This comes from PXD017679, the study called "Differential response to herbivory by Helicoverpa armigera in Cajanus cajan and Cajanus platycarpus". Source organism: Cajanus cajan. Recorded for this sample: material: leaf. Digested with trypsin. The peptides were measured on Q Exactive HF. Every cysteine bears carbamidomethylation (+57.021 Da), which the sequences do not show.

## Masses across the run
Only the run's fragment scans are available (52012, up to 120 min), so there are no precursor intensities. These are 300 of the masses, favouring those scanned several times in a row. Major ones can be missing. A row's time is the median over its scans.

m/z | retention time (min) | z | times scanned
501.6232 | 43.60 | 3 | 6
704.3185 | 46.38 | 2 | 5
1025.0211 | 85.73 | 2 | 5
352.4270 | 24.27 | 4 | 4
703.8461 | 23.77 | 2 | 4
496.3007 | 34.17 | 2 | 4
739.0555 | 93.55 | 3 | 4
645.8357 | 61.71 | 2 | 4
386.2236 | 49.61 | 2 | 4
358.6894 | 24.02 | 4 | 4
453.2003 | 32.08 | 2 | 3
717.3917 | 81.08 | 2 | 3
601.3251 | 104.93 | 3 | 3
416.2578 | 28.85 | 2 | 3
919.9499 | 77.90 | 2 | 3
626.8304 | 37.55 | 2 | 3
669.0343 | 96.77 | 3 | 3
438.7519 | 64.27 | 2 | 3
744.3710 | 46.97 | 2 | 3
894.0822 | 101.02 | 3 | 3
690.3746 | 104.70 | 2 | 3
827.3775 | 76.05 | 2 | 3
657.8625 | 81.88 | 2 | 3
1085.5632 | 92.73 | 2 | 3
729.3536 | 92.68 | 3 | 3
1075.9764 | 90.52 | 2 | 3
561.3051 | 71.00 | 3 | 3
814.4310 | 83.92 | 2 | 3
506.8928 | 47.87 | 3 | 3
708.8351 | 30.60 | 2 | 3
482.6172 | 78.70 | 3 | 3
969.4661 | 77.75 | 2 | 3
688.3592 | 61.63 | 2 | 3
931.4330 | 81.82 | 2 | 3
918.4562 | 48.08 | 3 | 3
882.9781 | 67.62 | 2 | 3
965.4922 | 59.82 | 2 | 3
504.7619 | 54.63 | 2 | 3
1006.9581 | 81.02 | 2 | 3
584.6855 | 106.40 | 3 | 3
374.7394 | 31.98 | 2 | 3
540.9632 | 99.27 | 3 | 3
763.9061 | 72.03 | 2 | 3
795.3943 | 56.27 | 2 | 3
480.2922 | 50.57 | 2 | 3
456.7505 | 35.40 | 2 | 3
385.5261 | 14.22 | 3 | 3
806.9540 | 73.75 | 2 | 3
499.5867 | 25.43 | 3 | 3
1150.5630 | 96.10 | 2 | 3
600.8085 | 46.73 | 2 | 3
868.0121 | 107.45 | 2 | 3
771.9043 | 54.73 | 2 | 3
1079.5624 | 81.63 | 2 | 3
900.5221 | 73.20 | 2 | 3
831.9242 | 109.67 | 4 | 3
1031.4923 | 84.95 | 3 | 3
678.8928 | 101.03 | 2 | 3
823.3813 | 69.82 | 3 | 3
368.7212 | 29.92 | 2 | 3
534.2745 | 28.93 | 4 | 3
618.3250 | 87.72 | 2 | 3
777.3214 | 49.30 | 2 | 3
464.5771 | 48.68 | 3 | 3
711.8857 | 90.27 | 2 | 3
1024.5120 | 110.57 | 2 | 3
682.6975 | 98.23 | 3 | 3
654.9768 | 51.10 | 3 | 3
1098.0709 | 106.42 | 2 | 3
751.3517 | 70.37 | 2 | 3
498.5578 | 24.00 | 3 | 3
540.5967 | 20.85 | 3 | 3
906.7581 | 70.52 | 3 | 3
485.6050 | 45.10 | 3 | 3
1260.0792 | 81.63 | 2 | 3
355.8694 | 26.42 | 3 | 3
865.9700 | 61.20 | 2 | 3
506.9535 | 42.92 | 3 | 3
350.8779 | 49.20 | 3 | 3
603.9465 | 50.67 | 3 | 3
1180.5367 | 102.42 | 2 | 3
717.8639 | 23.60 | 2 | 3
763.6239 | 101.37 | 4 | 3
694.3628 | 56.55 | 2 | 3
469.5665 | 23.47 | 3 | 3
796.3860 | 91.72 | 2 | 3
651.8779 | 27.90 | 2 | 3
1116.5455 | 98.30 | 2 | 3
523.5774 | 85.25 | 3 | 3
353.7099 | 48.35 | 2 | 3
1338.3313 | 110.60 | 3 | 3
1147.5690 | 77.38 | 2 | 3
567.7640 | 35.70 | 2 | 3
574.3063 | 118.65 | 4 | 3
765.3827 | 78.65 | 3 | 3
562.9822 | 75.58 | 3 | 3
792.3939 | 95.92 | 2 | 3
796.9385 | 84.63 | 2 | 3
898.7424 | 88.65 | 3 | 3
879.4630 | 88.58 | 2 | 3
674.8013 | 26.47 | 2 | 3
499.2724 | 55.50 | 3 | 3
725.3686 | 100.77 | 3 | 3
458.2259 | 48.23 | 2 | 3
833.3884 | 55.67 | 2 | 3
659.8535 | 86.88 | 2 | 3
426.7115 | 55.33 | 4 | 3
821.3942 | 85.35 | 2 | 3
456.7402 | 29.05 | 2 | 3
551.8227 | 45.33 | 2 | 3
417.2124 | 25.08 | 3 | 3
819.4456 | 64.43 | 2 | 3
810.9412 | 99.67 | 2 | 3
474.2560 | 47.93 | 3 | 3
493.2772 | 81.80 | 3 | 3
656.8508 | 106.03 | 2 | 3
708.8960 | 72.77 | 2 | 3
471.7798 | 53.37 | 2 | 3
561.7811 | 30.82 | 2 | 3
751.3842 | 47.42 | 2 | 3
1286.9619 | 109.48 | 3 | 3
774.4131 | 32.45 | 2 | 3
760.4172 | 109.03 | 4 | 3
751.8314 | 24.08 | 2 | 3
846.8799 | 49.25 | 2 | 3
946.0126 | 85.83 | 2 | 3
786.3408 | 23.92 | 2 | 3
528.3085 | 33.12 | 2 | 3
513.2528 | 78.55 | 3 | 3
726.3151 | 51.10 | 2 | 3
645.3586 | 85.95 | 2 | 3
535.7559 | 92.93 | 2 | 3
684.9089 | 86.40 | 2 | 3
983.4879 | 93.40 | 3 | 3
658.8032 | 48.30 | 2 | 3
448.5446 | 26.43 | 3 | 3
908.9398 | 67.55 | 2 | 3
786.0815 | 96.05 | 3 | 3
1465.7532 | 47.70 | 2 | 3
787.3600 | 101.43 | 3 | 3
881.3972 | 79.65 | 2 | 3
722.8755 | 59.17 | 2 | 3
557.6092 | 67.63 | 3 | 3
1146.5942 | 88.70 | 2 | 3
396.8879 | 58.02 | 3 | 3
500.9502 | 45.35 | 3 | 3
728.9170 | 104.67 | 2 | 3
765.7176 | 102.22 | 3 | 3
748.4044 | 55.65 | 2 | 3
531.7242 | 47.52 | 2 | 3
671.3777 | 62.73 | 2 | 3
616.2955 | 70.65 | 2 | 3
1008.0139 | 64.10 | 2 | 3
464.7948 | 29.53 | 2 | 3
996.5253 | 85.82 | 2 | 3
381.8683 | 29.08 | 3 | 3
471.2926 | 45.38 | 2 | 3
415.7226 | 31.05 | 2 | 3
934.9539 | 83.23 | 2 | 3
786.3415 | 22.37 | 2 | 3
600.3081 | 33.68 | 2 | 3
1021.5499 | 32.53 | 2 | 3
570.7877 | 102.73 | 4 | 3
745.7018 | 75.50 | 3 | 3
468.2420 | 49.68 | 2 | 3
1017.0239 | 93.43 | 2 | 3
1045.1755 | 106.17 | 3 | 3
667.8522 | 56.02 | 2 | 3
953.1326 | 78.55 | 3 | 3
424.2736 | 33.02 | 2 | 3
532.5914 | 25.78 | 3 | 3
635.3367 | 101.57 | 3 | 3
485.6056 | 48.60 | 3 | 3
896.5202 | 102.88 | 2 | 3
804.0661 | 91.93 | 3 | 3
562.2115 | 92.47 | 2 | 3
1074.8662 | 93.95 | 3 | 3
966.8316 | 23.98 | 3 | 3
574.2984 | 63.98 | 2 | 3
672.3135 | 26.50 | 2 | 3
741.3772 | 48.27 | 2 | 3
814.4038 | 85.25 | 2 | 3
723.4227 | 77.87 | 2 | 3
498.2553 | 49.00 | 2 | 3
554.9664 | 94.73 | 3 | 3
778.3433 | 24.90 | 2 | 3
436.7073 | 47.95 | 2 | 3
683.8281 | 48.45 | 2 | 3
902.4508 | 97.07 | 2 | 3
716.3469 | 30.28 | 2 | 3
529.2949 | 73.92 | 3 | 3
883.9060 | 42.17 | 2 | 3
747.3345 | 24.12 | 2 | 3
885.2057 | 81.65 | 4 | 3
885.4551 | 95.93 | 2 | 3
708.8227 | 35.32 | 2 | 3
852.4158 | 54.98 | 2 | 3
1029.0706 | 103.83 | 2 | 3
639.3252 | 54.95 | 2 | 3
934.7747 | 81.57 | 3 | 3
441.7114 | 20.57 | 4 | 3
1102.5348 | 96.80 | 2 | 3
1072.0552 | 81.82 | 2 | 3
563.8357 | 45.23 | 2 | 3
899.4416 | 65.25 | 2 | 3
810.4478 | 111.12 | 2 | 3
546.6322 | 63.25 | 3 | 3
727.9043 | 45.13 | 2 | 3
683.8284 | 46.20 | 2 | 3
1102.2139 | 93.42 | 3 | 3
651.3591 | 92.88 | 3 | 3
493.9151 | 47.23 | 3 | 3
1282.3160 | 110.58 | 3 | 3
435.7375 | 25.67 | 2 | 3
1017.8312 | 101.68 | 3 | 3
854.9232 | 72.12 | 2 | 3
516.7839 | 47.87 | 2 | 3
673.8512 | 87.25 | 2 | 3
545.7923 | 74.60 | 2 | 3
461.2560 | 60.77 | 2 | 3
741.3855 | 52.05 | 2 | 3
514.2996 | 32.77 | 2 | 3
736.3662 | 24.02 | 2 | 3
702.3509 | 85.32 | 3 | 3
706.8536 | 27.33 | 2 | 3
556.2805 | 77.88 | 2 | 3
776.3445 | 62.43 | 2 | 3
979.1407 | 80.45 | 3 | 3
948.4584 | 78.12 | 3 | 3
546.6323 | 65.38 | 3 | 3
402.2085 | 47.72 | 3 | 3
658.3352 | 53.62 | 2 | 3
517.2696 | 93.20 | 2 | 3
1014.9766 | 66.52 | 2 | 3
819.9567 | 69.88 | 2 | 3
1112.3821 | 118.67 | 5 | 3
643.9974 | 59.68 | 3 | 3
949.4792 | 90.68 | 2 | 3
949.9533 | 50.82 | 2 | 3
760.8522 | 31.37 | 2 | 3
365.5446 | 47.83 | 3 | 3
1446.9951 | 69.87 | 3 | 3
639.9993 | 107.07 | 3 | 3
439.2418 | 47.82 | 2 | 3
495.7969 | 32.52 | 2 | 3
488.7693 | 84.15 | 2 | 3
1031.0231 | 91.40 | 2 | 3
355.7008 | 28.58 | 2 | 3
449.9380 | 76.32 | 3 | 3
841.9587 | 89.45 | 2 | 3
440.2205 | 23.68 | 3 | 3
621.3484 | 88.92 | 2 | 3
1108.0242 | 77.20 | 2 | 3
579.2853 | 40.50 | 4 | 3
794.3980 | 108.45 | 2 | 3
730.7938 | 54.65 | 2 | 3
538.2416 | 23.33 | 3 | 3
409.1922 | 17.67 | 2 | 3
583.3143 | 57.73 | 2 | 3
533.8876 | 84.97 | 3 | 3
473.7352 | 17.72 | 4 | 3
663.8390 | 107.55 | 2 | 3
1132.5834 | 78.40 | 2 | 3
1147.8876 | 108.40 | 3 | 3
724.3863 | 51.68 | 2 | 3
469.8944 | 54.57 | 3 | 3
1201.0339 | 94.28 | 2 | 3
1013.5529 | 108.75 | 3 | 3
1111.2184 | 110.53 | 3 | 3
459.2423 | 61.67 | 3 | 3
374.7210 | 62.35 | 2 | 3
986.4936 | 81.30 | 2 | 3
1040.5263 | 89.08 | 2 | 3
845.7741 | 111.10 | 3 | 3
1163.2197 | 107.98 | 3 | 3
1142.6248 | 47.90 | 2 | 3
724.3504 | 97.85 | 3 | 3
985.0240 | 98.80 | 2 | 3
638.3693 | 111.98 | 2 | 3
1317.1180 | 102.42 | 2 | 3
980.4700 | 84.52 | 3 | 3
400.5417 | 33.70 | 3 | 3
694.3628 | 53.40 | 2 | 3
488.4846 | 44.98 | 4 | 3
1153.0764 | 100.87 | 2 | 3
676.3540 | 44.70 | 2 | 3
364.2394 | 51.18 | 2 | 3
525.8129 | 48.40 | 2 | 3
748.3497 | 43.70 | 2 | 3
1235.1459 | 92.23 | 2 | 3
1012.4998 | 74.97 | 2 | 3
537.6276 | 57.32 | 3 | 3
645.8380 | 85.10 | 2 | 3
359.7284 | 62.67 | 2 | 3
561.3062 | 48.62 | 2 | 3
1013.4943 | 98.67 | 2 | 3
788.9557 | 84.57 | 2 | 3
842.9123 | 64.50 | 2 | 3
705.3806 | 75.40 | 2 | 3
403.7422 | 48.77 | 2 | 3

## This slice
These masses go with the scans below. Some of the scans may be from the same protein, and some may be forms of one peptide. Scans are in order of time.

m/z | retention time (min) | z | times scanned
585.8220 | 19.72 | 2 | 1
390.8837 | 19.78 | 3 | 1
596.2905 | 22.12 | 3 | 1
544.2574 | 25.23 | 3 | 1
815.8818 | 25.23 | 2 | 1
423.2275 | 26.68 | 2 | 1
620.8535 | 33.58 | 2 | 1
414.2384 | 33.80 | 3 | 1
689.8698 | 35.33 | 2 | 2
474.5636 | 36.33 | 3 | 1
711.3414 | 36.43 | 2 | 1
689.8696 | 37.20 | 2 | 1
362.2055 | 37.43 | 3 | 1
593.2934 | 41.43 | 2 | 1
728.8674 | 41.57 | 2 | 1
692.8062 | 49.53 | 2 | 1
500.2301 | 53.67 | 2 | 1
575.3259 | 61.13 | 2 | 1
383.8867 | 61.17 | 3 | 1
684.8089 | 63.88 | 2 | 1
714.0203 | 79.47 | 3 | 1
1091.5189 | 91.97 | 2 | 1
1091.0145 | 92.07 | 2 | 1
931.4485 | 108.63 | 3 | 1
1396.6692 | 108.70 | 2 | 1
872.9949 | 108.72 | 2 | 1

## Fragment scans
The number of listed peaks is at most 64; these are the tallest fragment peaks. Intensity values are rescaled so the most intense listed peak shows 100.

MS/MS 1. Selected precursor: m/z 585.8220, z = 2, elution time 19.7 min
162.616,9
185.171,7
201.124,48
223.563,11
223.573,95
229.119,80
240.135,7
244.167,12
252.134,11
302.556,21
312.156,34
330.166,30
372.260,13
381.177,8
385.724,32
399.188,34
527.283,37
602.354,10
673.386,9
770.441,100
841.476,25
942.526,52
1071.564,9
Fragment assignments: a_2 (201.124) | b_2 (229.119) | internal APA (240.135) | y_2 (244.167) | b_3-H2O (312.156) | b_3 (330.166) | y_3 (372.260) | y_7++ (385.724) | internal ETAP (399.188) | y_10-H2O++ (527.283) | y_5 (602.354) | y_6 (673.386) | y_7 (770.441) | y_8 (841.476) | y_9 (942.526) | y_10 (1071.564)
Interpretation: VETAPATEKPK, probability 99%
From: dihydrolipoyllysine-residue succinyltransferase (KK1_006050, A0A151U2A3)

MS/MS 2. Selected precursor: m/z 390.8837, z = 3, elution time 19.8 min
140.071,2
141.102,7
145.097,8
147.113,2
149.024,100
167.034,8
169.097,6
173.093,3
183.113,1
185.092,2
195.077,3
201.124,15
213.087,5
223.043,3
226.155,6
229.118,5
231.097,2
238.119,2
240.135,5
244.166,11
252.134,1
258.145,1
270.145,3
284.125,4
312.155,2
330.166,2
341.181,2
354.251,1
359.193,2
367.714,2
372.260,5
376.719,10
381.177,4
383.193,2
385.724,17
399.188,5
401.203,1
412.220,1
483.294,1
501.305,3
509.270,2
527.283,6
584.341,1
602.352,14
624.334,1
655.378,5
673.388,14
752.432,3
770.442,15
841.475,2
Same neutral mass as scan 1, at another charge and at about the same time. Recurring here: scan 1's b_3, y_2, y_3, y_5, y_6, y_7, y_7++ and y_8.
Fragment assignments: internal AP-CO (141.102) | internal TA-CO (145.097) | y_1 (147.113) | internal AP (169.097) | internal TA (173.093) | a_2 (201.124) | internal ET-H2O (213.087) | y_2-H2O (226.155) | b_2 (229.118) | internal ET (231.097) | internal APA (240.135) | y_2 (244.166) | internal TAP-H2O (252.134) | internal EK (258.145) | internal TAP (270.145) | b_3-H2O (312.155) | b_3 (330.166) | internal TAPA (341.181) | y_3-H2O (354.251) | internal TEK (359.193) | y_3 (372.260) | y_7-H2O++ (376.719) | b_4-H2O (383.193) | y_7++ (385.724) | internal ETAP (399.188) | b_4 (401.203) | y_4-H2O (483.294) | y_4 (501.305) | y_10-H2O++ (527.283) | y_5-H2O (584.341) | y_5 (602.352) | internal PATEKP (624.334) | y_6-H2O (655.378) | y_6 (673.388) | y_7-H2O (752.432) | y_7 (770.442) | y_8 (841.475)
Interpretation: VETAPATEKPK, probability 99%
From: dihydrolipoyllysine-residue succinyltransferase (KK1_006050, A0A151U2A3)

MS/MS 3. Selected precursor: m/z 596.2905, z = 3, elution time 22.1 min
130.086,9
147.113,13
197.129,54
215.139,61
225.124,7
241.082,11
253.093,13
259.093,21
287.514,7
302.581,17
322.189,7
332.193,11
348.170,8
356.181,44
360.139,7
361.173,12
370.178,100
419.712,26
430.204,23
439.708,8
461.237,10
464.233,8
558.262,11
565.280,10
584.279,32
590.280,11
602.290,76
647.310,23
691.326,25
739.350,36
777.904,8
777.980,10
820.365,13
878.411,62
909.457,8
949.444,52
Fragment assignments: y_1-NH3 (130.086) | y_1 (147.113) | b_7-H2O++ (361.173) | b_7++ (370.178) | b_8++ (419.712) | b_4 (430.204) | y_8++ (439.708) | y_4 (464.233) | y_5 (565.280) | b_6-H2O (584.279) | prec-H2O+++ (590.280) | b_6 (602.290) | b_7 (739.350) | y_8 (878.411) | b_9 (909.457) | y_9 (949.444)
Interpretation: RSADATHVAPSETTSEK, probability 99%
From: dihydrolipoyllysine-residue succinyltransferase (KK1_006050, A0A151U2A3)

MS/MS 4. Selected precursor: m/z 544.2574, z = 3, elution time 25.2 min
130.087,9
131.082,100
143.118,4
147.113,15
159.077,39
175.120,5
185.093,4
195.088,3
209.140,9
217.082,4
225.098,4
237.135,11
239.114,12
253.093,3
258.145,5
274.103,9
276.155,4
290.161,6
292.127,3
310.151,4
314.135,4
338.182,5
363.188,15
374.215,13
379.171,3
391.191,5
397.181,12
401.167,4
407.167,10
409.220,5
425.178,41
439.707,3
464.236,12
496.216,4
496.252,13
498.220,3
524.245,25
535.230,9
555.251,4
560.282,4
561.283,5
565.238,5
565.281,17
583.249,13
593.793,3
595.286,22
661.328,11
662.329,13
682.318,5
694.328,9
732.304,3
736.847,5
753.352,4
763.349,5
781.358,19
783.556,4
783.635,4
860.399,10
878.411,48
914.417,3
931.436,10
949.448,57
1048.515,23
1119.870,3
Compared with scan 3, this peptide measures about 156.10 Da lighter. Shared peaks include scan 3's y_1, y_4, y_5, y_8, y_8++ and y_9. Shifted by that mass, divided by the ion's charge: scan 3's b_4 to 274.103 (b_3 here), b_7 to 583.249 (b_6 here), b_7++ to 292.127 (b_6++ here), b_9 to 753.352 (b_8 here).
Fragment assignments: y_1-NH3 (130.087) | a_2 (131.082) | y_1 (147.113) | b_2 (159.077) | internal PS (185.093) | internal HV-CO (209.140) | internal SE (217.082) | internal HV (237.135) | internal TH (239.114) | y_2-H2O (258.145) | b_3 (274.103) | y_2 (276.155) | b_6++ (292.127) | internal ATH (310.151) | internal PSE (314.135) | internal THV (338.182) | y_3 (363.188) | internal ATHV (409.220) | internal DATH (425.178) | y_8++ (439.707) | y_4 (464.236) | a_6 (555.251) | b_6-H2O (565.238) | y_5 (565.281) | b_6 (583.249) | b_7 (682.318) | y_6 (694.328) | y_14++ (736.847) | b_8 (753.352) | y_7-H2O (763.349) | y_7 (781.358) | y_8-H2O (860.399) | y_8 (878.411) | y_9-H2O (931.436) | y_9 (949.448) | y_10 (1048.515)
Interpretation: SADATHVAPSETTSEK, probability 99%
From: dihydrolipoyllysine-residue succinyltransferase (KK1_006050, A0A151U2A3)

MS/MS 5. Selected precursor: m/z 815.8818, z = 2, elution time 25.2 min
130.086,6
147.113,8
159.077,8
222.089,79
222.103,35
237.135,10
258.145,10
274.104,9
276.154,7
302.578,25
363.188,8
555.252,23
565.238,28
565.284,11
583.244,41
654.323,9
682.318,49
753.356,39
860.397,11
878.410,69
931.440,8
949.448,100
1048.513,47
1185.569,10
Same neutral mass as scan 4, in a different charge state and at about the same time. The peaks in common include that scan's b_8, y_1, y_2, y_3, y_5, y_8, y_9 and y_10.
Fragment assignments: y_1-NH3 (130.086) | y_1 (147.113) | b_2 (159.077) | internal HV (237.135) | y_2-H2O (258.145) | b_3 (274.104) | y_2 (276.154) | y_3 (363.188) | a_6 (555.252) | b_6-H2O (565.238) | y_5 (565.284) | b_6 (583.244) | a_7 (654.323) | b_7 (682.318) | b_8 (753.356) | y_8-H2O (860.397) | y_8 (878.410) | y_9-H2O (931.440) | y_9 (949.448) | y_10 (1048.513) | y_11 (1185.569)
Interpretation: SADATHVAPSETTSEK, probability 99%
From: dihydrolipoyllysine-residue succinyltransferase (KK1_006050, A0A151U2A3)

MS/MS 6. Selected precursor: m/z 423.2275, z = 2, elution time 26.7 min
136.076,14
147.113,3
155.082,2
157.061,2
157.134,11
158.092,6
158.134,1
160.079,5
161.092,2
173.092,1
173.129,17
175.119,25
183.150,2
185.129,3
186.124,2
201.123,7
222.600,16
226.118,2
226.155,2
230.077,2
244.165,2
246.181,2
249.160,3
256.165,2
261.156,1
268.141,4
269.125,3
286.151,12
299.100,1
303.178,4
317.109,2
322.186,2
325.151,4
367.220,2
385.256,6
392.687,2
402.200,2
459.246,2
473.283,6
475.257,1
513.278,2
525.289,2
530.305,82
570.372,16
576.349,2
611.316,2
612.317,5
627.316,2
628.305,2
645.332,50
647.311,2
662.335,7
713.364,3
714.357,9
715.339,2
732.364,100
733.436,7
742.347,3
Fragment assignments: y_1-NH3 (158.092) | a_2 (173.129) | y_1 (175.119) | b_2 (201.123) | internal DGG (230.077) | y_2-NH3 (286.151) | y_2 (303.178) | internal SDGG (317.109) | y_4 (473.283) | y_5-NH3 (513.278) | y_5 (530.305) | y_6-H2O (627.316) | y_6-NH3 (628.305) | y_6 (645.332) | y_7-H2O (714.357) | y_7-NH3 (715.339) | y_7 (732.364)
Interpretation: ISDGGLQR, probability 99%
From: Sucrose synthase (KK1_027196, A0A151S836)

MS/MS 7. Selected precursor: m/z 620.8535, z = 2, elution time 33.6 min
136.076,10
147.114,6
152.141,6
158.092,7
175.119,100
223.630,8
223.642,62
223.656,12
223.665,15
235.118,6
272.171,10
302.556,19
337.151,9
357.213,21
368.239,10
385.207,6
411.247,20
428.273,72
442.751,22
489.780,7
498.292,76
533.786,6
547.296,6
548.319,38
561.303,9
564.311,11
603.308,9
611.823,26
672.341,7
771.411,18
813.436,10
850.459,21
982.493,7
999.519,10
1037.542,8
Fragment assignments: y_1-NH3 (158.092) | y_1 (175.119) | b_3 (357.213) | y_3-NH3 (411.247) | y_3 (428.273) | y_7++ (442.751) | y_9++ (564.311) | y_5 (672.341) | y_6 (771.411) | b_7 (813.436) | y_8-NH3 (982.493) | y_8 (999.519)
Interpretation: IKDIVEDPRR, probability 99%
From: dihydrolipoyllysine-residue succinyltransferase (KK1_006050, A0A151U2A3)

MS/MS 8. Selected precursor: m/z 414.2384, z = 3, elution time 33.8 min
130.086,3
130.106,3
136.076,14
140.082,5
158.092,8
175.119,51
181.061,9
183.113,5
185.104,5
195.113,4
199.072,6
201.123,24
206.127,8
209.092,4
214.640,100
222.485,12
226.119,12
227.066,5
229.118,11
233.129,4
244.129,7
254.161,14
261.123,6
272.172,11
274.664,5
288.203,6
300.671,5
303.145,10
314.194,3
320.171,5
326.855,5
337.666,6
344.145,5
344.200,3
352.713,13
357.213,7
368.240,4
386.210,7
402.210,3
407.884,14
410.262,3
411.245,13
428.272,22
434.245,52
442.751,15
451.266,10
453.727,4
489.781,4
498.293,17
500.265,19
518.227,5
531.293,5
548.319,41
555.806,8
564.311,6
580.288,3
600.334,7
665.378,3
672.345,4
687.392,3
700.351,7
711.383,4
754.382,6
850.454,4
Same neutral mass as scan 7, at another charge and at about the same time. The peaks in common include that scan's b_3, y_1, y_3, y_5, y_7++ and y_9++.
Fragment assignments: y_1-NH3 (158.092) | y_1 (175.119) | internal DI-CO (201.123) | y_3-NH3++ (206.127) | y_3++ (214.640) | internal DI (229.118) | internal KD (244.129) | internal PR (254.161) | y_2-NH3 (314.194) | internal VED (344.145) | b_3 (357.213) | y_6++ (386.210) | y_3-H2O (410.262) | y_3-NH3 (411.245) | y_3 (428.272) | y_7++ (442.751) | y_8++ (500.265) | y_9++ (564.311) | y_5 (672.345) | y_6-NH3 (754.382)
Interpretation: IKDIVEDPRR, probability 99%
From: dihydrolipoyllysine-residue succinyltransferase (KK1_006050, A0A151U2A3)

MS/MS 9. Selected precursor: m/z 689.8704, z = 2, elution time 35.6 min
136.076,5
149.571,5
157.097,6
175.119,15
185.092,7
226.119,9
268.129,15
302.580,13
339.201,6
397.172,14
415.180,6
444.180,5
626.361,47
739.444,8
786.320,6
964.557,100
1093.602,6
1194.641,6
Fragment assignments: a_2 (157.097) | y_1 (175.119) | b_2 (185.092) | internal PQ (226.119) | b_3-H2O (268.129) | internal PQL (339.201) | b_4-H2O (397.172) | b_4 (415.180) | y_5 (626.361) | y_6 (739.444) | y_8 (964.557) | y_9 (1093.602) | y_10 (1194.641)
Interpretation: SPTEPQLPPKER, probability 99%
From: dihydrolipoyllysine-residue succinyltransferase (KK1_006050, A0A151U2A3)

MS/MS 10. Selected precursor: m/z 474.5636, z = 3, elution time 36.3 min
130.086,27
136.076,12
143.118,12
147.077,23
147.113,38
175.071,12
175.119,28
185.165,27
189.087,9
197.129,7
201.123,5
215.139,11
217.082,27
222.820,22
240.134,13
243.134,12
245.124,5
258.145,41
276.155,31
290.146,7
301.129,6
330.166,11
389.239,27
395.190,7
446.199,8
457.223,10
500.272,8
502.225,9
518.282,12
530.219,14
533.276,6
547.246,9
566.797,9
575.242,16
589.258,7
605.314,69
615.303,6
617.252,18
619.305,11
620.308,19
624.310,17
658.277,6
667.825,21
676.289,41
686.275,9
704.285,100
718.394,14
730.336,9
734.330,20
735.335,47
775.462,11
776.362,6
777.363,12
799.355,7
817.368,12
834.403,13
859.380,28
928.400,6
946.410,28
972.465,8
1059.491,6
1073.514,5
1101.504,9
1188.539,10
Fragment assignments: y_1-NH3 (130.086) | a_2 (147.077) | y_1 (147.113) | b_2 (175.071) | internal SE-CO (189.087) | internal IS (201.123) | internal EI-CO (215.139) | internal SE (217.082) | internal EI (243.134) | y_2-H2O (258.145) | y_2 (276.155) | internal EIS (330.166) | y_3 (389.239) | b_4 (446.199) | y_4-H2O (500.272) | y_4 (518.282) | internal DREE (530.219) | a_5 (547.246) | y_9++ (566.797) | b_5 (575.242) | y_5 (605.314) | y_10-H2O++ (615.303) | y_10++ (624.310) | y_11++ (667.825) | a_6 (676.289) | b_6-H2O (686.275) | b_6 (704.285) | y_6 (718.394) | b_7-H2O (799.355) | b_7 (817.368)
Interpretation: SSDREEISEIEK, probability 99%
From: Sucrose synthase (KK1_027196, A0A151S836)

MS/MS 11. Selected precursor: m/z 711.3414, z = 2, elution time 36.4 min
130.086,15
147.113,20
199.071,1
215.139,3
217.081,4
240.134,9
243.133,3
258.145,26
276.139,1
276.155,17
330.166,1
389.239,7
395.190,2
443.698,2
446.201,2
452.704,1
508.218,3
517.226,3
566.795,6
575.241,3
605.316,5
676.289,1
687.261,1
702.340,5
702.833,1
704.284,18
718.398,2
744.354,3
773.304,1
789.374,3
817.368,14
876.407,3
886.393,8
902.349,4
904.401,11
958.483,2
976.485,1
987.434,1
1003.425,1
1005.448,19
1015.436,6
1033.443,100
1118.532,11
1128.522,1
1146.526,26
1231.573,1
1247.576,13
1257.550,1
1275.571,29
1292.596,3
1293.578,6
The same neutral mass as scan 10, in a different charge state and at about the same time. Recurring here: scan 10's b_6, b_7, y_1, y_2, y_3, y_5, y_6 and y_9++.
Fragment assignments: y_1-NH3 (130.086) | y_1 (147.113) | internal SE-H2O (199.071) | internal EI-CO (215.139) | internal SE (217.081) | internal EI (243.133) | y_2-H2O (258.145) | y_2 (276.155) | internal EIS (330.166) | y_3 (389.239) | b_8-H2O++ (443.698) | b_4 (446.201) | b_8++ (452.704) | b_9-H2O++ (508.218) | b_9++ (517.226) | y_9++ (566.795) | b_5 (575.241) | y_5 (605.316) | a_6 (676.289) | b_6-NH3 (687.261) | prec-H2O++ (702.340) | prec-NH3++ (702.833) | b_6 (704.284) | y_6 (718.398) | a_7 (789.374) | b_7 (817.368) | a_8 (876.407) | b_8-H2O (886.393) | b_8 (904.401) | y_8 (976.485) | a_9 (1005.448) | b_9-H2O (1015.436) | b_9 (1033.443) | a_10 (1118.532) | b_10-H2O (1128.522) | b_10 (1146.526) | a_11 (1247.576) | b_11-H2O (1257.550) | b_11 (1275.571)
Interpretation: SSDREEISEIEK, probability 99%
From: Sucrose synthase (KK1_027196, A0A151S836)

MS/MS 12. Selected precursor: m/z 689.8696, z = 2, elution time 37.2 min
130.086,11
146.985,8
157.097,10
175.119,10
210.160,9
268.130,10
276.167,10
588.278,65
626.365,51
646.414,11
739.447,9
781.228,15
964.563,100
The same precursor as scan 9, but 2 min later. Shared peaks include that scan's y_1, y_5, y_6 and y_8.
Fragment assignments: a_2 (157.097) | y_1 (175.119) | b_3-H2O (268.130) | y_5 (626.365) | y_6 (739.447) | y_8 (964.563)
Interpretation: SPTEPQLPPKER, probability 90%
From: dihydrolipoyllysine-residue succinyltransferase (KK1_006050, A0A151U2A3)

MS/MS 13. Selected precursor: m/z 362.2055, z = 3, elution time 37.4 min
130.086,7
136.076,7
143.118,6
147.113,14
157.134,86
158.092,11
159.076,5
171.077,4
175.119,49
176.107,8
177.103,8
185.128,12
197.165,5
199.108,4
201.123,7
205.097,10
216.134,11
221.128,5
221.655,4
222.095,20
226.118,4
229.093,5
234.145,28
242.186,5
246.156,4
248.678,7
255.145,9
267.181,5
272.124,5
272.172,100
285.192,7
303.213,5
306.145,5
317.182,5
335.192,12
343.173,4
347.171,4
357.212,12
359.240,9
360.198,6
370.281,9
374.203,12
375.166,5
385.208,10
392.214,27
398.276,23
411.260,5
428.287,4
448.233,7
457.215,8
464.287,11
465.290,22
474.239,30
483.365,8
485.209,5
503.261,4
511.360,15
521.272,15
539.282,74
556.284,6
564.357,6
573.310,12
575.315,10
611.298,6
Against scan 7, the neutral mass is about 156.10 Da lighter. Shared peaks include scan 7's b_3 and y_1. Moved by the same mass: scan 7's y_3 to 272.172 (y_2 here).
Fragment assignments: y_1-NH3 (158.092) | y_1 (175.119) | b_2 (242.186) | y_2-NH3 (255.145) | y_2 (272.172) | b_3 (357.212)
Interpretation: IKDIVEDPR, probability 85%
From: dihydrolipoyllysine-residue succinyltransferase (KK1_006050, A0A151U2A3)
Apparently also in the isolation window: KGVLIVNNAR (3+, m/z 361.89): y_2 (246.156) | b_3 (285.192) | y_3 (360.198) | b_4 (398.276) | y_4 (474.239) | b_5 (511.360) | y_5 (573.310)

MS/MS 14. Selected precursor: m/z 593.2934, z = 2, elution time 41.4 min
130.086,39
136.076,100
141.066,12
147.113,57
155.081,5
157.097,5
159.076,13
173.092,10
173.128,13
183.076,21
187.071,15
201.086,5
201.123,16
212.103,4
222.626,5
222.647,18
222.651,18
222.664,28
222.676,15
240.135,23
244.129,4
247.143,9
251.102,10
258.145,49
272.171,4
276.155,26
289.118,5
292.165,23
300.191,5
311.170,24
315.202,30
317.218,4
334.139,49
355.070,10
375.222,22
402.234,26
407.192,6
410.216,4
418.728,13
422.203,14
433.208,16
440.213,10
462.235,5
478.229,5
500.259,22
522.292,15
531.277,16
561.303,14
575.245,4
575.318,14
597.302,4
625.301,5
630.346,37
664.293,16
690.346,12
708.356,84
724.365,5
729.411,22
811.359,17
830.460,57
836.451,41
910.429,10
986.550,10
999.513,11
Fragment assignments: y_1-NH3 (130.086) | Y immonium (136.076) | y_1 (147.113) | a_2 (159.076) | b_2 (187.071) | internal KD (244.129) | internal FV (247.143) | y_2-H2O (258.145) | y_2 (276.155) | internal YK (292.165) | internal DAF (334.139) | y_3 (375.222) | internal DYK (407.192) | y_7-NH3++ (410.216) | y_7++ (418.728) | internal DAFV (433.208) | internal KDAF (462.235) | b_4 (478.229) | y_8++ (500.259) | y_4 (522.292) | b_5-H2O (575.245) | y_5-H2O (575.318) | b_6 (664.293) | y_6-H2O (690.346) | y_6 (708.356) | b_7 (811.359) | y_7 (836.451) | b_8 (910.429) | y_8 (999.513)
Interpretation: ADYKDAFVEK, probability 99%
From: dihydrolipoyllysine-residue succinyltransferase (KK1_006050, A0A151U2A3)
Apparently also in the isolation window: EAGVTVVESPAK (2+, m/z 593.82): b_2 (201.086) | y_3 (315.202) | y_4 (402.234) | y_5 (531.277) | y_6 (630.346) | y_7 (729.411) | y_8 (830.460) | y_10 (986.550)

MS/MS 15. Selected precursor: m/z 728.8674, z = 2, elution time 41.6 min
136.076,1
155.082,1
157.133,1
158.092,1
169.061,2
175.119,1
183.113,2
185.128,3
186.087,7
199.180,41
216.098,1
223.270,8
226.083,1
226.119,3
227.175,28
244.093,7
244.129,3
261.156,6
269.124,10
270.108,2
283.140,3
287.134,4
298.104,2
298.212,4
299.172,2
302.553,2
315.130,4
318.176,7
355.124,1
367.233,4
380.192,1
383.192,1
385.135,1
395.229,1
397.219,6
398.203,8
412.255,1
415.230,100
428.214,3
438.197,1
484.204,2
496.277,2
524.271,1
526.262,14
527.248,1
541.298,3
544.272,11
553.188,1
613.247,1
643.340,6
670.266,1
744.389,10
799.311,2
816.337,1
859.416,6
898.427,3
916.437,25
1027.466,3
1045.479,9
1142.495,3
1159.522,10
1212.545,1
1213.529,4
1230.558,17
Fragment assignments: internal PG (155.082) | internal LA-CO (157.133) | internal AN-CO (158.092) | internal LA (185.128) | internal AN (186.087) | a_2 (199.180) | internal NE-CO (216.098) | internal NE-H2O (226.083) | b_2 (227.175) | internal NE (244.093) | y_2-NH3 (244.129) | y_2 (261.156) | internal PGN (269.124) | b_3 (298.212) | internal LAN (299.172) | internal ANE (315.130) | y_3 (318.176) | internal VEPG (383.192) | b_4-NH3 (395.229) | y_4-H2O (397.219) | y_4-NH3 (398.203) | b_4 (412.255) | y_4 (415.230) | internal LANE (428.214) | b_5-NH3 (524.271) | y_5-H2O (526.262) | y_5-NH3 (527.248) | b_5 (541.298) | y_5 (544.272) | y_6 (643.340) | y_7 (744.389) | y_8 (859.416) | y_9-H2O (898.427) | y_9 (916.437) | y_10-H2O (1027.466) | y_10 (1045.479) | y_11-NH3 (1142.495) | y_11 (1159.522) | y_12-H2O (1212.545) | y_12-NH3 (1213.529) | y_12 (1230.558)
Interpretation: LLANEGDTVEPGNK, probability 99%
From: dihydrolipoyllysine-residue succinyltransferase (KK1_006050, A0A151U2A3)

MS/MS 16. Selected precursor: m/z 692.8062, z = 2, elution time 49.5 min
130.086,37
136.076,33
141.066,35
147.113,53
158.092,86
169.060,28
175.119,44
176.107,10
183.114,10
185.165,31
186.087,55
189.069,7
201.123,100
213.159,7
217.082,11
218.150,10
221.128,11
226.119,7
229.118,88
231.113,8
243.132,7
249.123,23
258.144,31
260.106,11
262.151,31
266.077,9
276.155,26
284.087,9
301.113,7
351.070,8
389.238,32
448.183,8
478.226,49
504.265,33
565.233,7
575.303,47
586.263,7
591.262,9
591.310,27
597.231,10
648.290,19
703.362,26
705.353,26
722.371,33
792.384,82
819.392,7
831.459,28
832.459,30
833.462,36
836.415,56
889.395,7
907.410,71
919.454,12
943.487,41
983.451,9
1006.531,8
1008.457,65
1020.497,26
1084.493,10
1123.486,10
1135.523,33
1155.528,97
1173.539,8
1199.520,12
Fragment assignments: y_1-NH3 (130.086) | y_1 (147.113) | a_2 (158.092) | b_2-NH3 (169.060) | b_2 (186.087) | y_2-H2O (258.144) | y_2 (276.155) | b_3-NH3 (284.087) | b_3 (301.113) | y_3 (389.238) | internal NFAD (448.183) | y_4 (504.265) | y_5 (575.303) | y_10-H2O++ (591.262) | y_6 (722.371) | y_7-NH3 (819.392) | y_7 (836.415) | y_8-CH4SO (919.454) | y_8 (983.451) | y_9-CH4SO (1020.497) | y_9 (1084.493) | y_10-CH4SO (1135.523) | y_10 (1199.520)
Interpretation: NADTM[Oxidation]NFADIEK, probability 99%
From: dihydrolipoyllysine-residue succinyltransferase (KK1_006050, A0A151U2A3)

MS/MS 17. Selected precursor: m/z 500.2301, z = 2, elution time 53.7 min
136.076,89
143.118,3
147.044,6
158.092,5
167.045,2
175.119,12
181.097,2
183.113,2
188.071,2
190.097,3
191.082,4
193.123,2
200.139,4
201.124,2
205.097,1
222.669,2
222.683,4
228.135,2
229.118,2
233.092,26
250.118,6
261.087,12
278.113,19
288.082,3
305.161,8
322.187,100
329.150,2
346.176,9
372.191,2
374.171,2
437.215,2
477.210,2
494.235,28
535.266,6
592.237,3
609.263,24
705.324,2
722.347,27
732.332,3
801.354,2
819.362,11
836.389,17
Fragment assignments: Y immonium (136.076) | y_1-NH3 (158.092) | y_1 (175.119) | internal NL-CO (200.139) | internal LD-CO (201.124) | internal NL (228.135) | internal LD (229.118) | a_2 (250.118) | b_2-NH3 (261.087) | b_2 (278.113) | internal DGD (288.082) | y_2-NH3 (305.161) | y_2 (322.187) | b_3-NH3 (374.171) | y_3 (437.215) | y_4-NH3 (477.210) | y_4 (494.235) | y_5-NH3 (592.237) | y_5 (609.263) | y_6-NH3 (705.324) | y_6 (722.347) | y_7-NH3 (819.362) | y_7 (836.389)
Interpretation: YNLDGDFR, probability 99%
From: Sucrose synthase (KK1_027196, A0A151S836)

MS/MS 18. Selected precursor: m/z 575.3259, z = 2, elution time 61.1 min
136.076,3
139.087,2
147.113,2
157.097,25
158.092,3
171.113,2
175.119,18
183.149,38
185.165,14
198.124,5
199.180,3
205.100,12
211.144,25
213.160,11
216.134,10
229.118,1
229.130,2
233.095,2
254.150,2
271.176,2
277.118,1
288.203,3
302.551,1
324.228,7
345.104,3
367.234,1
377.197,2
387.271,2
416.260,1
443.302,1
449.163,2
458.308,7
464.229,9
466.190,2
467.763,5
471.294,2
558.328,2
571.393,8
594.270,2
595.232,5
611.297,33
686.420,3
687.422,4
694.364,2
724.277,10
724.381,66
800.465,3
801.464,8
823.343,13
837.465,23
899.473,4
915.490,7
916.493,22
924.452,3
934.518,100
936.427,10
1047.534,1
Fragment assignments: y_1-NH3 (158.092) | y_1 (175.119) | internal PI-CO (183.149) | b_2-H2O (198.124) | internal PI (211.144) | b_2 (216.134) | y_2-NH3 (229.130) | internal PII (324.228) | y_3 (377.197) | y_4 (464.229) | y_8++ (467.763) | internal PIIF (471.294) | internal PIIFS (558.328) | y_5-NH3 (594.270) | y_5 (611.297) | b_6 (686.420) | y_6 (724.381) | y_7 (837.465) | y_8 (934.518)
Interpretation: SKPIIFSMAR, probability 99%
From: Sucrose synthase (KK1_027196, A0A151S836)
Apparently also in the isolation window: VLIVEECMR (2+, m/z 574.79): b_2 (213.160) | y_3 (466.190) | y_4 (595.232) | y_5 (724.277) | y_6 (823.343) | y_7 (936.427)

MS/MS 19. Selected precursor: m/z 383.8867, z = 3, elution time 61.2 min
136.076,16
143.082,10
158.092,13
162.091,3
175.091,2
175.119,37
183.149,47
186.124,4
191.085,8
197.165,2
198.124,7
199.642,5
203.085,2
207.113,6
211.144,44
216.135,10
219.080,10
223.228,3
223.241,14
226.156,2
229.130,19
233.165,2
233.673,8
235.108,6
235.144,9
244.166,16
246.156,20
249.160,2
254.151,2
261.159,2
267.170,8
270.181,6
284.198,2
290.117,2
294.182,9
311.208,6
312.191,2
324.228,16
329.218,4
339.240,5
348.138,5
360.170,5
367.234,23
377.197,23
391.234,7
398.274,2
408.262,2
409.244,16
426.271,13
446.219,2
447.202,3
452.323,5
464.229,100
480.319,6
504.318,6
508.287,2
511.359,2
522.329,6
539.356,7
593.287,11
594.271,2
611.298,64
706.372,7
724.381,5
Same neutral mass as scan 18, at another charge and at about the same time. The peaks in common include that scan's b_2, y_1, y_3, y_4, y_5 and y_6.
Fragment assignments: y_1-NH3 (158.092) | internal MA-CO (175.091) | y_1 (175.119) | internal PI-CO (183.149) | internal SM-CO (191.085) | b_2-H2O (198.124) | internal MA (203.085) | internal FS-CO (207.113) | internal PI (211.144) | b_2 (216.135) | internal SM (219.080) | internal KP (226.156) | y_2-NH3 (229.130) | internal IF-CO (233.165) | internal FS (235.108) | y_2 (246.156) | internal IF (261.159) | b_5++ (270.181) | internal SMA (290.117) | internal PII (324.228) | internal KPI (339.240) | y_3-NH3 (360.170) | y_3 (377.197) | a_4 (398.274) | b_4-H2O (408.262) | b_4-NH3 (409.244) | b_4 (426.271) | y_4-H2O (446.219) | y_4-NH3 (447.202) | internal KPII (452.323) | y_4 (464.229) | a_5 (511.359) | b_5-NH3 (522.329) | b_5 (539.356) | y_5-H2O (593.287) | y_5-NH3 (594.271) | y_5 (611.298) | y_6-H2O (706.372) | y_6 (724.381)
Interpretation: SKPIIFSMAR, probability 98%
From: Sucrose synthase (KK1_027196, A0A151S836)

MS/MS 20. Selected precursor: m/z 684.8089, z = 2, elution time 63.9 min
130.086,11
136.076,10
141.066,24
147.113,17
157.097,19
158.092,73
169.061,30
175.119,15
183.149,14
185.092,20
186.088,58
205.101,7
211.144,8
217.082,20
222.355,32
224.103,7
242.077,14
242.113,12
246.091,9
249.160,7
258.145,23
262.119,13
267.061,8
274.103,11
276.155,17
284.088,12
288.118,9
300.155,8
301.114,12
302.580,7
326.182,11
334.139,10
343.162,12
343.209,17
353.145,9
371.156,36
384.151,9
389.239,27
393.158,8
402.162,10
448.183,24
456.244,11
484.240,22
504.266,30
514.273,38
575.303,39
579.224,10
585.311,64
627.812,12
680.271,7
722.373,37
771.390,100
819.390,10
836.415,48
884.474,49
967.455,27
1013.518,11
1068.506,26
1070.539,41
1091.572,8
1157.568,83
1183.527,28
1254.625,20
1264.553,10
Against scan 16, this peptide measures about 15.99 Da lighter. The peaks in common include that scan's b_3, y_1, y_2, y_3, y_4, y_5, y_6 and y_7. Moved by the same mass: scan 16's y_8 to 967.455, y_9 to 1068.506, y_10 to 1183.527.
Fragment assignments: y_1-NH3 (130.086) | y_1 (147.113) | a_2 (158.092) | b_2-NH3 (169.061) | b_2 (186.088) | y_2-H2O (258.145) | y_2 (276.155) | b_3-NH3 (284.088) | internal ADT (288.118) | internal ADI (300.155) | b_3 (301.114) | internal FAD (334.139) | b_4-H2O (384.151) | y_3 (389.239) | internal MNF (393.158) | b_4 (402.162) | internal NFAD (448.183) | y_4 (504.266) | y_5 (575.303) | y_6 (722.373) | y_7-NH3 (819.390) | y_7 (836.415) | y_8 (967.455) | y_9 (1068.506) | y_10 (1183.527)
Interpretation: NADTMNFADIEK, probability 99%
From: dihydrolipoyllysine-residue succinyltransferase (KK1_006050, A0A151U2A3)
Apparently also in the isolation window: IPSGELWAGNPAR (2+, m/z 684.36): y_1 (175.119) | b_2 (211.144) | y_3 (343.209) | b_5 (484.240) | y_5 (514.273) | y_6 (585.311) | y_7 (771.390) | y_8 (884.474) | y_9 (1013.518) | y_10 (1070.539) | y_11 (1157.568) | y_12 (1254.625)

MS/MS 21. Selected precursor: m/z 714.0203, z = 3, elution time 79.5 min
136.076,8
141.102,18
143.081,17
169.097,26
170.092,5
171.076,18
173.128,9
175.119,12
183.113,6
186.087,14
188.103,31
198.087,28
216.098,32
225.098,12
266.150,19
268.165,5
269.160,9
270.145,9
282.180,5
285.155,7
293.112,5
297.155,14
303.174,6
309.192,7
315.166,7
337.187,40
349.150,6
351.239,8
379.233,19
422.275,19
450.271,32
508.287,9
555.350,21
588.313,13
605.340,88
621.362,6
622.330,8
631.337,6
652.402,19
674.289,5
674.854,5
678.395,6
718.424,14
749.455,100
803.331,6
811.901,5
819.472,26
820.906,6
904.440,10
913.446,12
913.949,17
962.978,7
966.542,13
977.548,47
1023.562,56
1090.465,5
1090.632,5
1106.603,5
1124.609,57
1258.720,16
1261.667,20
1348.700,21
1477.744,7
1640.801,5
Fragment assignments: Y immonium (136.076) | y_1 (175.119) | internal GQ (186.087) | a_2 (188.103) | b_2-H2O (198.087) | b_2 (216.098) | internal SH (225.098) | internal LPG (268.165) | internal VGQ (285.155) | internal YE (293.112) | b_3-H2O (297.155) | y_5++ (303.174) | b_3 (315.166) | internal GQY (349.150) | y_4 (508.287) | y_5-NH3 (588.313) | y_5 (605.340) | y_11-H2O++ (622.330) | y_11++ (631.337) | y_12++ (674.854) | y_6 (718.424) | y_14-H2O++ (811.901) | y_7 (819.472) | y_14++ (820.906) | y_16-H2O++ (904.440) | y_16++ (913.446) | y_16++ isotope (913.949) | y_17++ (962.978) | y_8 (966.542) | y_9 (1023.562) | y_10-H2O (1106.603) | y_10 (1124.609) | y_11 (1261.667) | y_12 (1348.700) | y_13 (1477.744) | y_14 (1640.801)
Interpretation: NTVGQYESHTGFTLPGLYR, probability 99%
From: Sucrose synthase (KK1_027196, A0A151S836)
Apparently also in the isolation window: APPAIPMPPPPLTK (2+, m/z 713.91): b_2 (169.097) | b_3 (266.150) | b_4 (337.187) | b_5 (450.271) | y_5 (555.350) | y_6 (652.402) | y_7 (749.455) | y_9 (977.548) | y_10 (1090.632) | y_12 (1258.720)

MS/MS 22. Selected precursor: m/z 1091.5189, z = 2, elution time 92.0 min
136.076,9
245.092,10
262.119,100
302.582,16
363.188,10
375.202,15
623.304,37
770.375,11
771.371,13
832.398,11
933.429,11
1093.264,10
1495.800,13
Fragment assignments: Y immonium (136.076) | b_2-NH3 (245.092) | b_2 (262.119) | y_3 (363.188) | b_3 (375.202) | y_5 (623.304) | y_6 (770.375) | y_7 (933.429)
Interpretation: FNIVSPGADM[Oxidation]SIYFPYSEK at M+1, probability 80%; else FNIVSP[Oxidation]GADMSIYFPYSEK at M+1, probability 10%
Localization is not certain.
From: Sucrose synthase (KK1_027196, A0A151S836)

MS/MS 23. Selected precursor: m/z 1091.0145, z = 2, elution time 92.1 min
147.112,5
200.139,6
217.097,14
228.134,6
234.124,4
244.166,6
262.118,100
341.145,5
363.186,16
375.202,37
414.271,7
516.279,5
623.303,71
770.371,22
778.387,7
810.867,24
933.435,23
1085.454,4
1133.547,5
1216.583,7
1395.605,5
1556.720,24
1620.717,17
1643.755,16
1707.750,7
Fragment assignments: y_1 (147.112) | internal NI-CO (200.139) | internal NI (228.134) | a_2 (234.124) | b_2 (262.118) | internal PGAD (341.145) | y_3 (363.186) | b_3 (375.202) | y_5 (623.303) | y_6 (770.371) | y_14++ (810.867) | y_7 (933.435) | y_9 (1133.547) | y_10-CH4SO (1216.583) | y_11 (1395.605) | y_14-CH4SO (1556.720) | y_14 (1620.717) | y_15-CH4SO (1643.755) | y_15 (1707.750)
Interpretation: FNIVSPGADM[Oxidation]SIYFPYSEK, probability 99%
From: Sucrose synthase (KK1_027196, A0A151S836)

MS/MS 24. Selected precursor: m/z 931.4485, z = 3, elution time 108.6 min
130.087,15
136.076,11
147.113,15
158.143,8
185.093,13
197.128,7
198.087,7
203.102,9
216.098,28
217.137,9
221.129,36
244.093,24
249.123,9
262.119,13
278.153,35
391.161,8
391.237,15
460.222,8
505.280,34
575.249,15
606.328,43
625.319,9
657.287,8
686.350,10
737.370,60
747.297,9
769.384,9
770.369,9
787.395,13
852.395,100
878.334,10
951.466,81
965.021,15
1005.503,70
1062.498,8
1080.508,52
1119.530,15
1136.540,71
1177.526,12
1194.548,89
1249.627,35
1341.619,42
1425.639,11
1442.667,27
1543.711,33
Fragment assignments: y_1-NH3 (130.087) | y_1 (147.113) | internal TT-H2O (185.093) | internal SQ-H2O (198.087) | internal TT (203.102) | internal SQ (216.098) | internal TF-CO (221.129) | internal NE (244.093) | internal TF (249.123) | internal FN (262.119) | y_2 (278.153) | internal FNE (391.161) | y_3 (391.237) | internal MTNL (460.222) | y_4 (505.280) | y_5 (606.328) | b_11++ (625.319) | b_6 (686.350) | y_6 (737.370) | b_7-H2O (769.384) | b_7-NH3 (770.369) | b_7 (787.395) | y_7 (852.395) | y_8 (951.466) | b_9 (1005.503) | y_9-H2O (1062.498) | y_9 (1080.508) | b_10 (1136.540) | y_10-NH3 (1177.526) | y_10 (1194.548) | b_11 (1249.627) | y_11 (1341.619) | y_12-NH3 (1425.639) | y_12 (1442.667) | y_13 (1543.711)
Interpretation: LKDSQNTFAMLTTFNEVDMTNLMK, probability 99%
From: dihydrolipoyllysine-residue succinyltransferase (KK1_006050, A0A151U2A3)

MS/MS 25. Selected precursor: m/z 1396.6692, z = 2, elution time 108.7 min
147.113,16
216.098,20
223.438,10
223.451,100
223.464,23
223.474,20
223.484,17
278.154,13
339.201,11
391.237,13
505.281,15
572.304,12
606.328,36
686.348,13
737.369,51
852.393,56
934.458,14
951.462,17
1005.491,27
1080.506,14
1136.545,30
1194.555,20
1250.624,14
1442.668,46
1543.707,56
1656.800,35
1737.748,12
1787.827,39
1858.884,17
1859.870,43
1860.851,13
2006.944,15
The same neutral mass as scan 24, in a different charge state and at about the same time. Shared peaks include scan 24's y_5, y_6, y_7, y_8, y_9, y_10, y_12 and y_13.
Fragment assignments: y_1 (147.113) | internal SQ (216.098) | y_2 (278.154) | b_3-H2O (339.201) | y_3 (391.237) | y_4 (505.281) | b_5 (572.304) | y_5 (606.328) | b_6 (686.348) | y_6 (737.369) | y_7 (852.393) | b_8 (934.458) | y_8 (951.462) | b_9 (1005.491) | y_9 (1080.506) | b_10 (1136.545) | y_10 (1194.555) | y_12 (1442.668) | y_13 (1543.707) | y_14 (1656.800) | y_15 (1787.827) | y_16 (1858.884)
Interpretation: LKDSQNTFAMLTTFNEVDMTNLMK, probability 99%
From: dihydrolipoyllysine-residue succinyltransferase (KK1_006050, A0A151U2A3)

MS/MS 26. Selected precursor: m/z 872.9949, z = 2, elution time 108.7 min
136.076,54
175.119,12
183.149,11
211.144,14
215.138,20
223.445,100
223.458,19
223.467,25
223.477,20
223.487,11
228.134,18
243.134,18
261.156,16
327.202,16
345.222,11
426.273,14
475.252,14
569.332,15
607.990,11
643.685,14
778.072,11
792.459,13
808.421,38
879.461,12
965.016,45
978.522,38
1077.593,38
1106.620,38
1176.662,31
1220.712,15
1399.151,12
Fragment assignments: Y immonium (136.076) | a_2 (215.138) | internal NL (228.134) | b_2 (243.134) | y_2 (261.156) | internal LVN (327.202) | internal VNLV (426.273) | y_4 (475.252) | b_5 (569.332) | y_7 (808.421) | y_8 (879.461) | y_9 (978.522) | y_10 (1077.593) | y_11 (1176.662)
Interpretation: ELVNLVVVAGYIDVNK, probability 99%
From: Sucrose synthase (KK1_027196, A0A151S836)

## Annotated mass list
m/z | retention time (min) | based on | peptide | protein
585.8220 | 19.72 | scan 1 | VETAPATEKPK | dihydrolipoyllysine-residue succinyltransferase (A0A151U2A3)
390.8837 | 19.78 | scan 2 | VETAPATEKPK | dihydrolipoyllysine-residue succinyltransferase (A0A151U2A3)
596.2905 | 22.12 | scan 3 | RSADATHVAPSETTSEK | dihydrolipoyllysine-residue succinyltransferase (A0A151U2A3)
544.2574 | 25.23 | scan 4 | SADATHVAPSETTSEK | dihydrolipoyllysine-residue succinyltransferase (A0A151U2A3)
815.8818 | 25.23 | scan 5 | SADATHVAPSETTSEK | dihydrolipoyllysine-residue succinyltransferase (A0A151U2A3)
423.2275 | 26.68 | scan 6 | ISDGGLQR | Sucrose synthase (A0A151S836)
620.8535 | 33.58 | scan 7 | IKDIVEDPRR | dihydrolipoyllysine-residue succinyltransferase (A0A151U2A3)
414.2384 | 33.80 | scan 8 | IKDIVEDPRR | dihydrolipoyllysine-residue succinyltransferase (A0A151U2A3)
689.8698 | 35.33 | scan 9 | SPTEPQLPPKER | dihydrolipoyllysine-residue succinyltransferase (A0A151U2A3)
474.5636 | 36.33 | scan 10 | SSDREEISEIEK | Sucrose synthase (A0A151S836)
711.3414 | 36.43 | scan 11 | SSDREEISEIEK | Sucrose synthase (A0A151S836)
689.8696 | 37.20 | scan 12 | SPTEPQLPPKER | dihydrolipoyllysine-residue succinyltransferase (A0A151U2A3)
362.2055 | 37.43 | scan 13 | IKDIVEDPR | dihydrolipoyllysine-residue succinyltransferase (A0A151U2A3)
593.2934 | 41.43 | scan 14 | ADYKDAFVEK | dihydrolipoyllysine-residue succinyltransferase (A0A151U2A3)
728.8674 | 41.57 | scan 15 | LLANEGDTVEPGNK | dihydrolipoyllysine-residue succinyltransferase (A0A151U2A3)
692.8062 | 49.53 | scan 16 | NADTM[Oxidation]NFADIEK | dihydrolipoyllysine-residue succinyltransferase (A0A151U2A3)
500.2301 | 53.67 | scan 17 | YNLDGDFR | Sucrose synthase (A0A151S836)
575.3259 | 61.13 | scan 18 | SKPIIFSMAR | Sucrose synthase (A0A151S836)
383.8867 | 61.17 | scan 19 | SKPIIFSMAR | Sucrose synthase (A0A151S836)
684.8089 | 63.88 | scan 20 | NADTMNFADIEK | dihydrolipoyllysine-residue succinyltransferase (A0A151U2A3)
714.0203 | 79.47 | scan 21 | NTVGQYESHTGFTLPGLYR | Sucrose synthase (A0A151S836)
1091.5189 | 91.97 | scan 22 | FNIVSPGADM[Oxidation]SIYFPYSEK at M+1 (site uncertain) | Sucrose synthase (A0A151S836)
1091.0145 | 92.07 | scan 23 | FNIVSPGADM[Oxidation]SIYFPYSEK | Sucrose synthase (A0A151S836)
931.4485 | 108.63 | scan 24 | LKDSQNTFAMLTTFNEVDMTNLMK | dihydrolipoyllysine-residue succinyltransferase (A0A151U2A3)
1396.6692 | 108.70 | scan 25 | LKDSQNTFAMLTTFNEVDMTNLMK | dihydrolipoyllysine-residue succinyltransferase (A0A151U2A3)
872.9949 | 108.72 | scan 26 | ELVNLVVVAGYIDVNK | Sucrose synthase (A0A151S836)

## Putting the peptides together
- Scans 1, 2, 3, 4, 5, 7, 8, 9, 12, 13, 14, 15, 16, 20, 24 and 25: 10 peptides of dihydrolipoyllysine-residue succinyltransferase (KK1_006050, A0A151U2A3). These scans cover residues 152-165, 171-187, 205-215, 223-234, 251-274, 277-286, 345-356 and 450-459 of its 464 residues.
- Scans 6, 10, 11, 17, 18, 19, 21, 22, 23 and 26: 7 peptides of Sucrose synthase (KK1_027196, A0A151S836). These scans cover residues 492-510, 522-540, 572-581, 603-630, 638-645 and 743-750 of its 835 residues.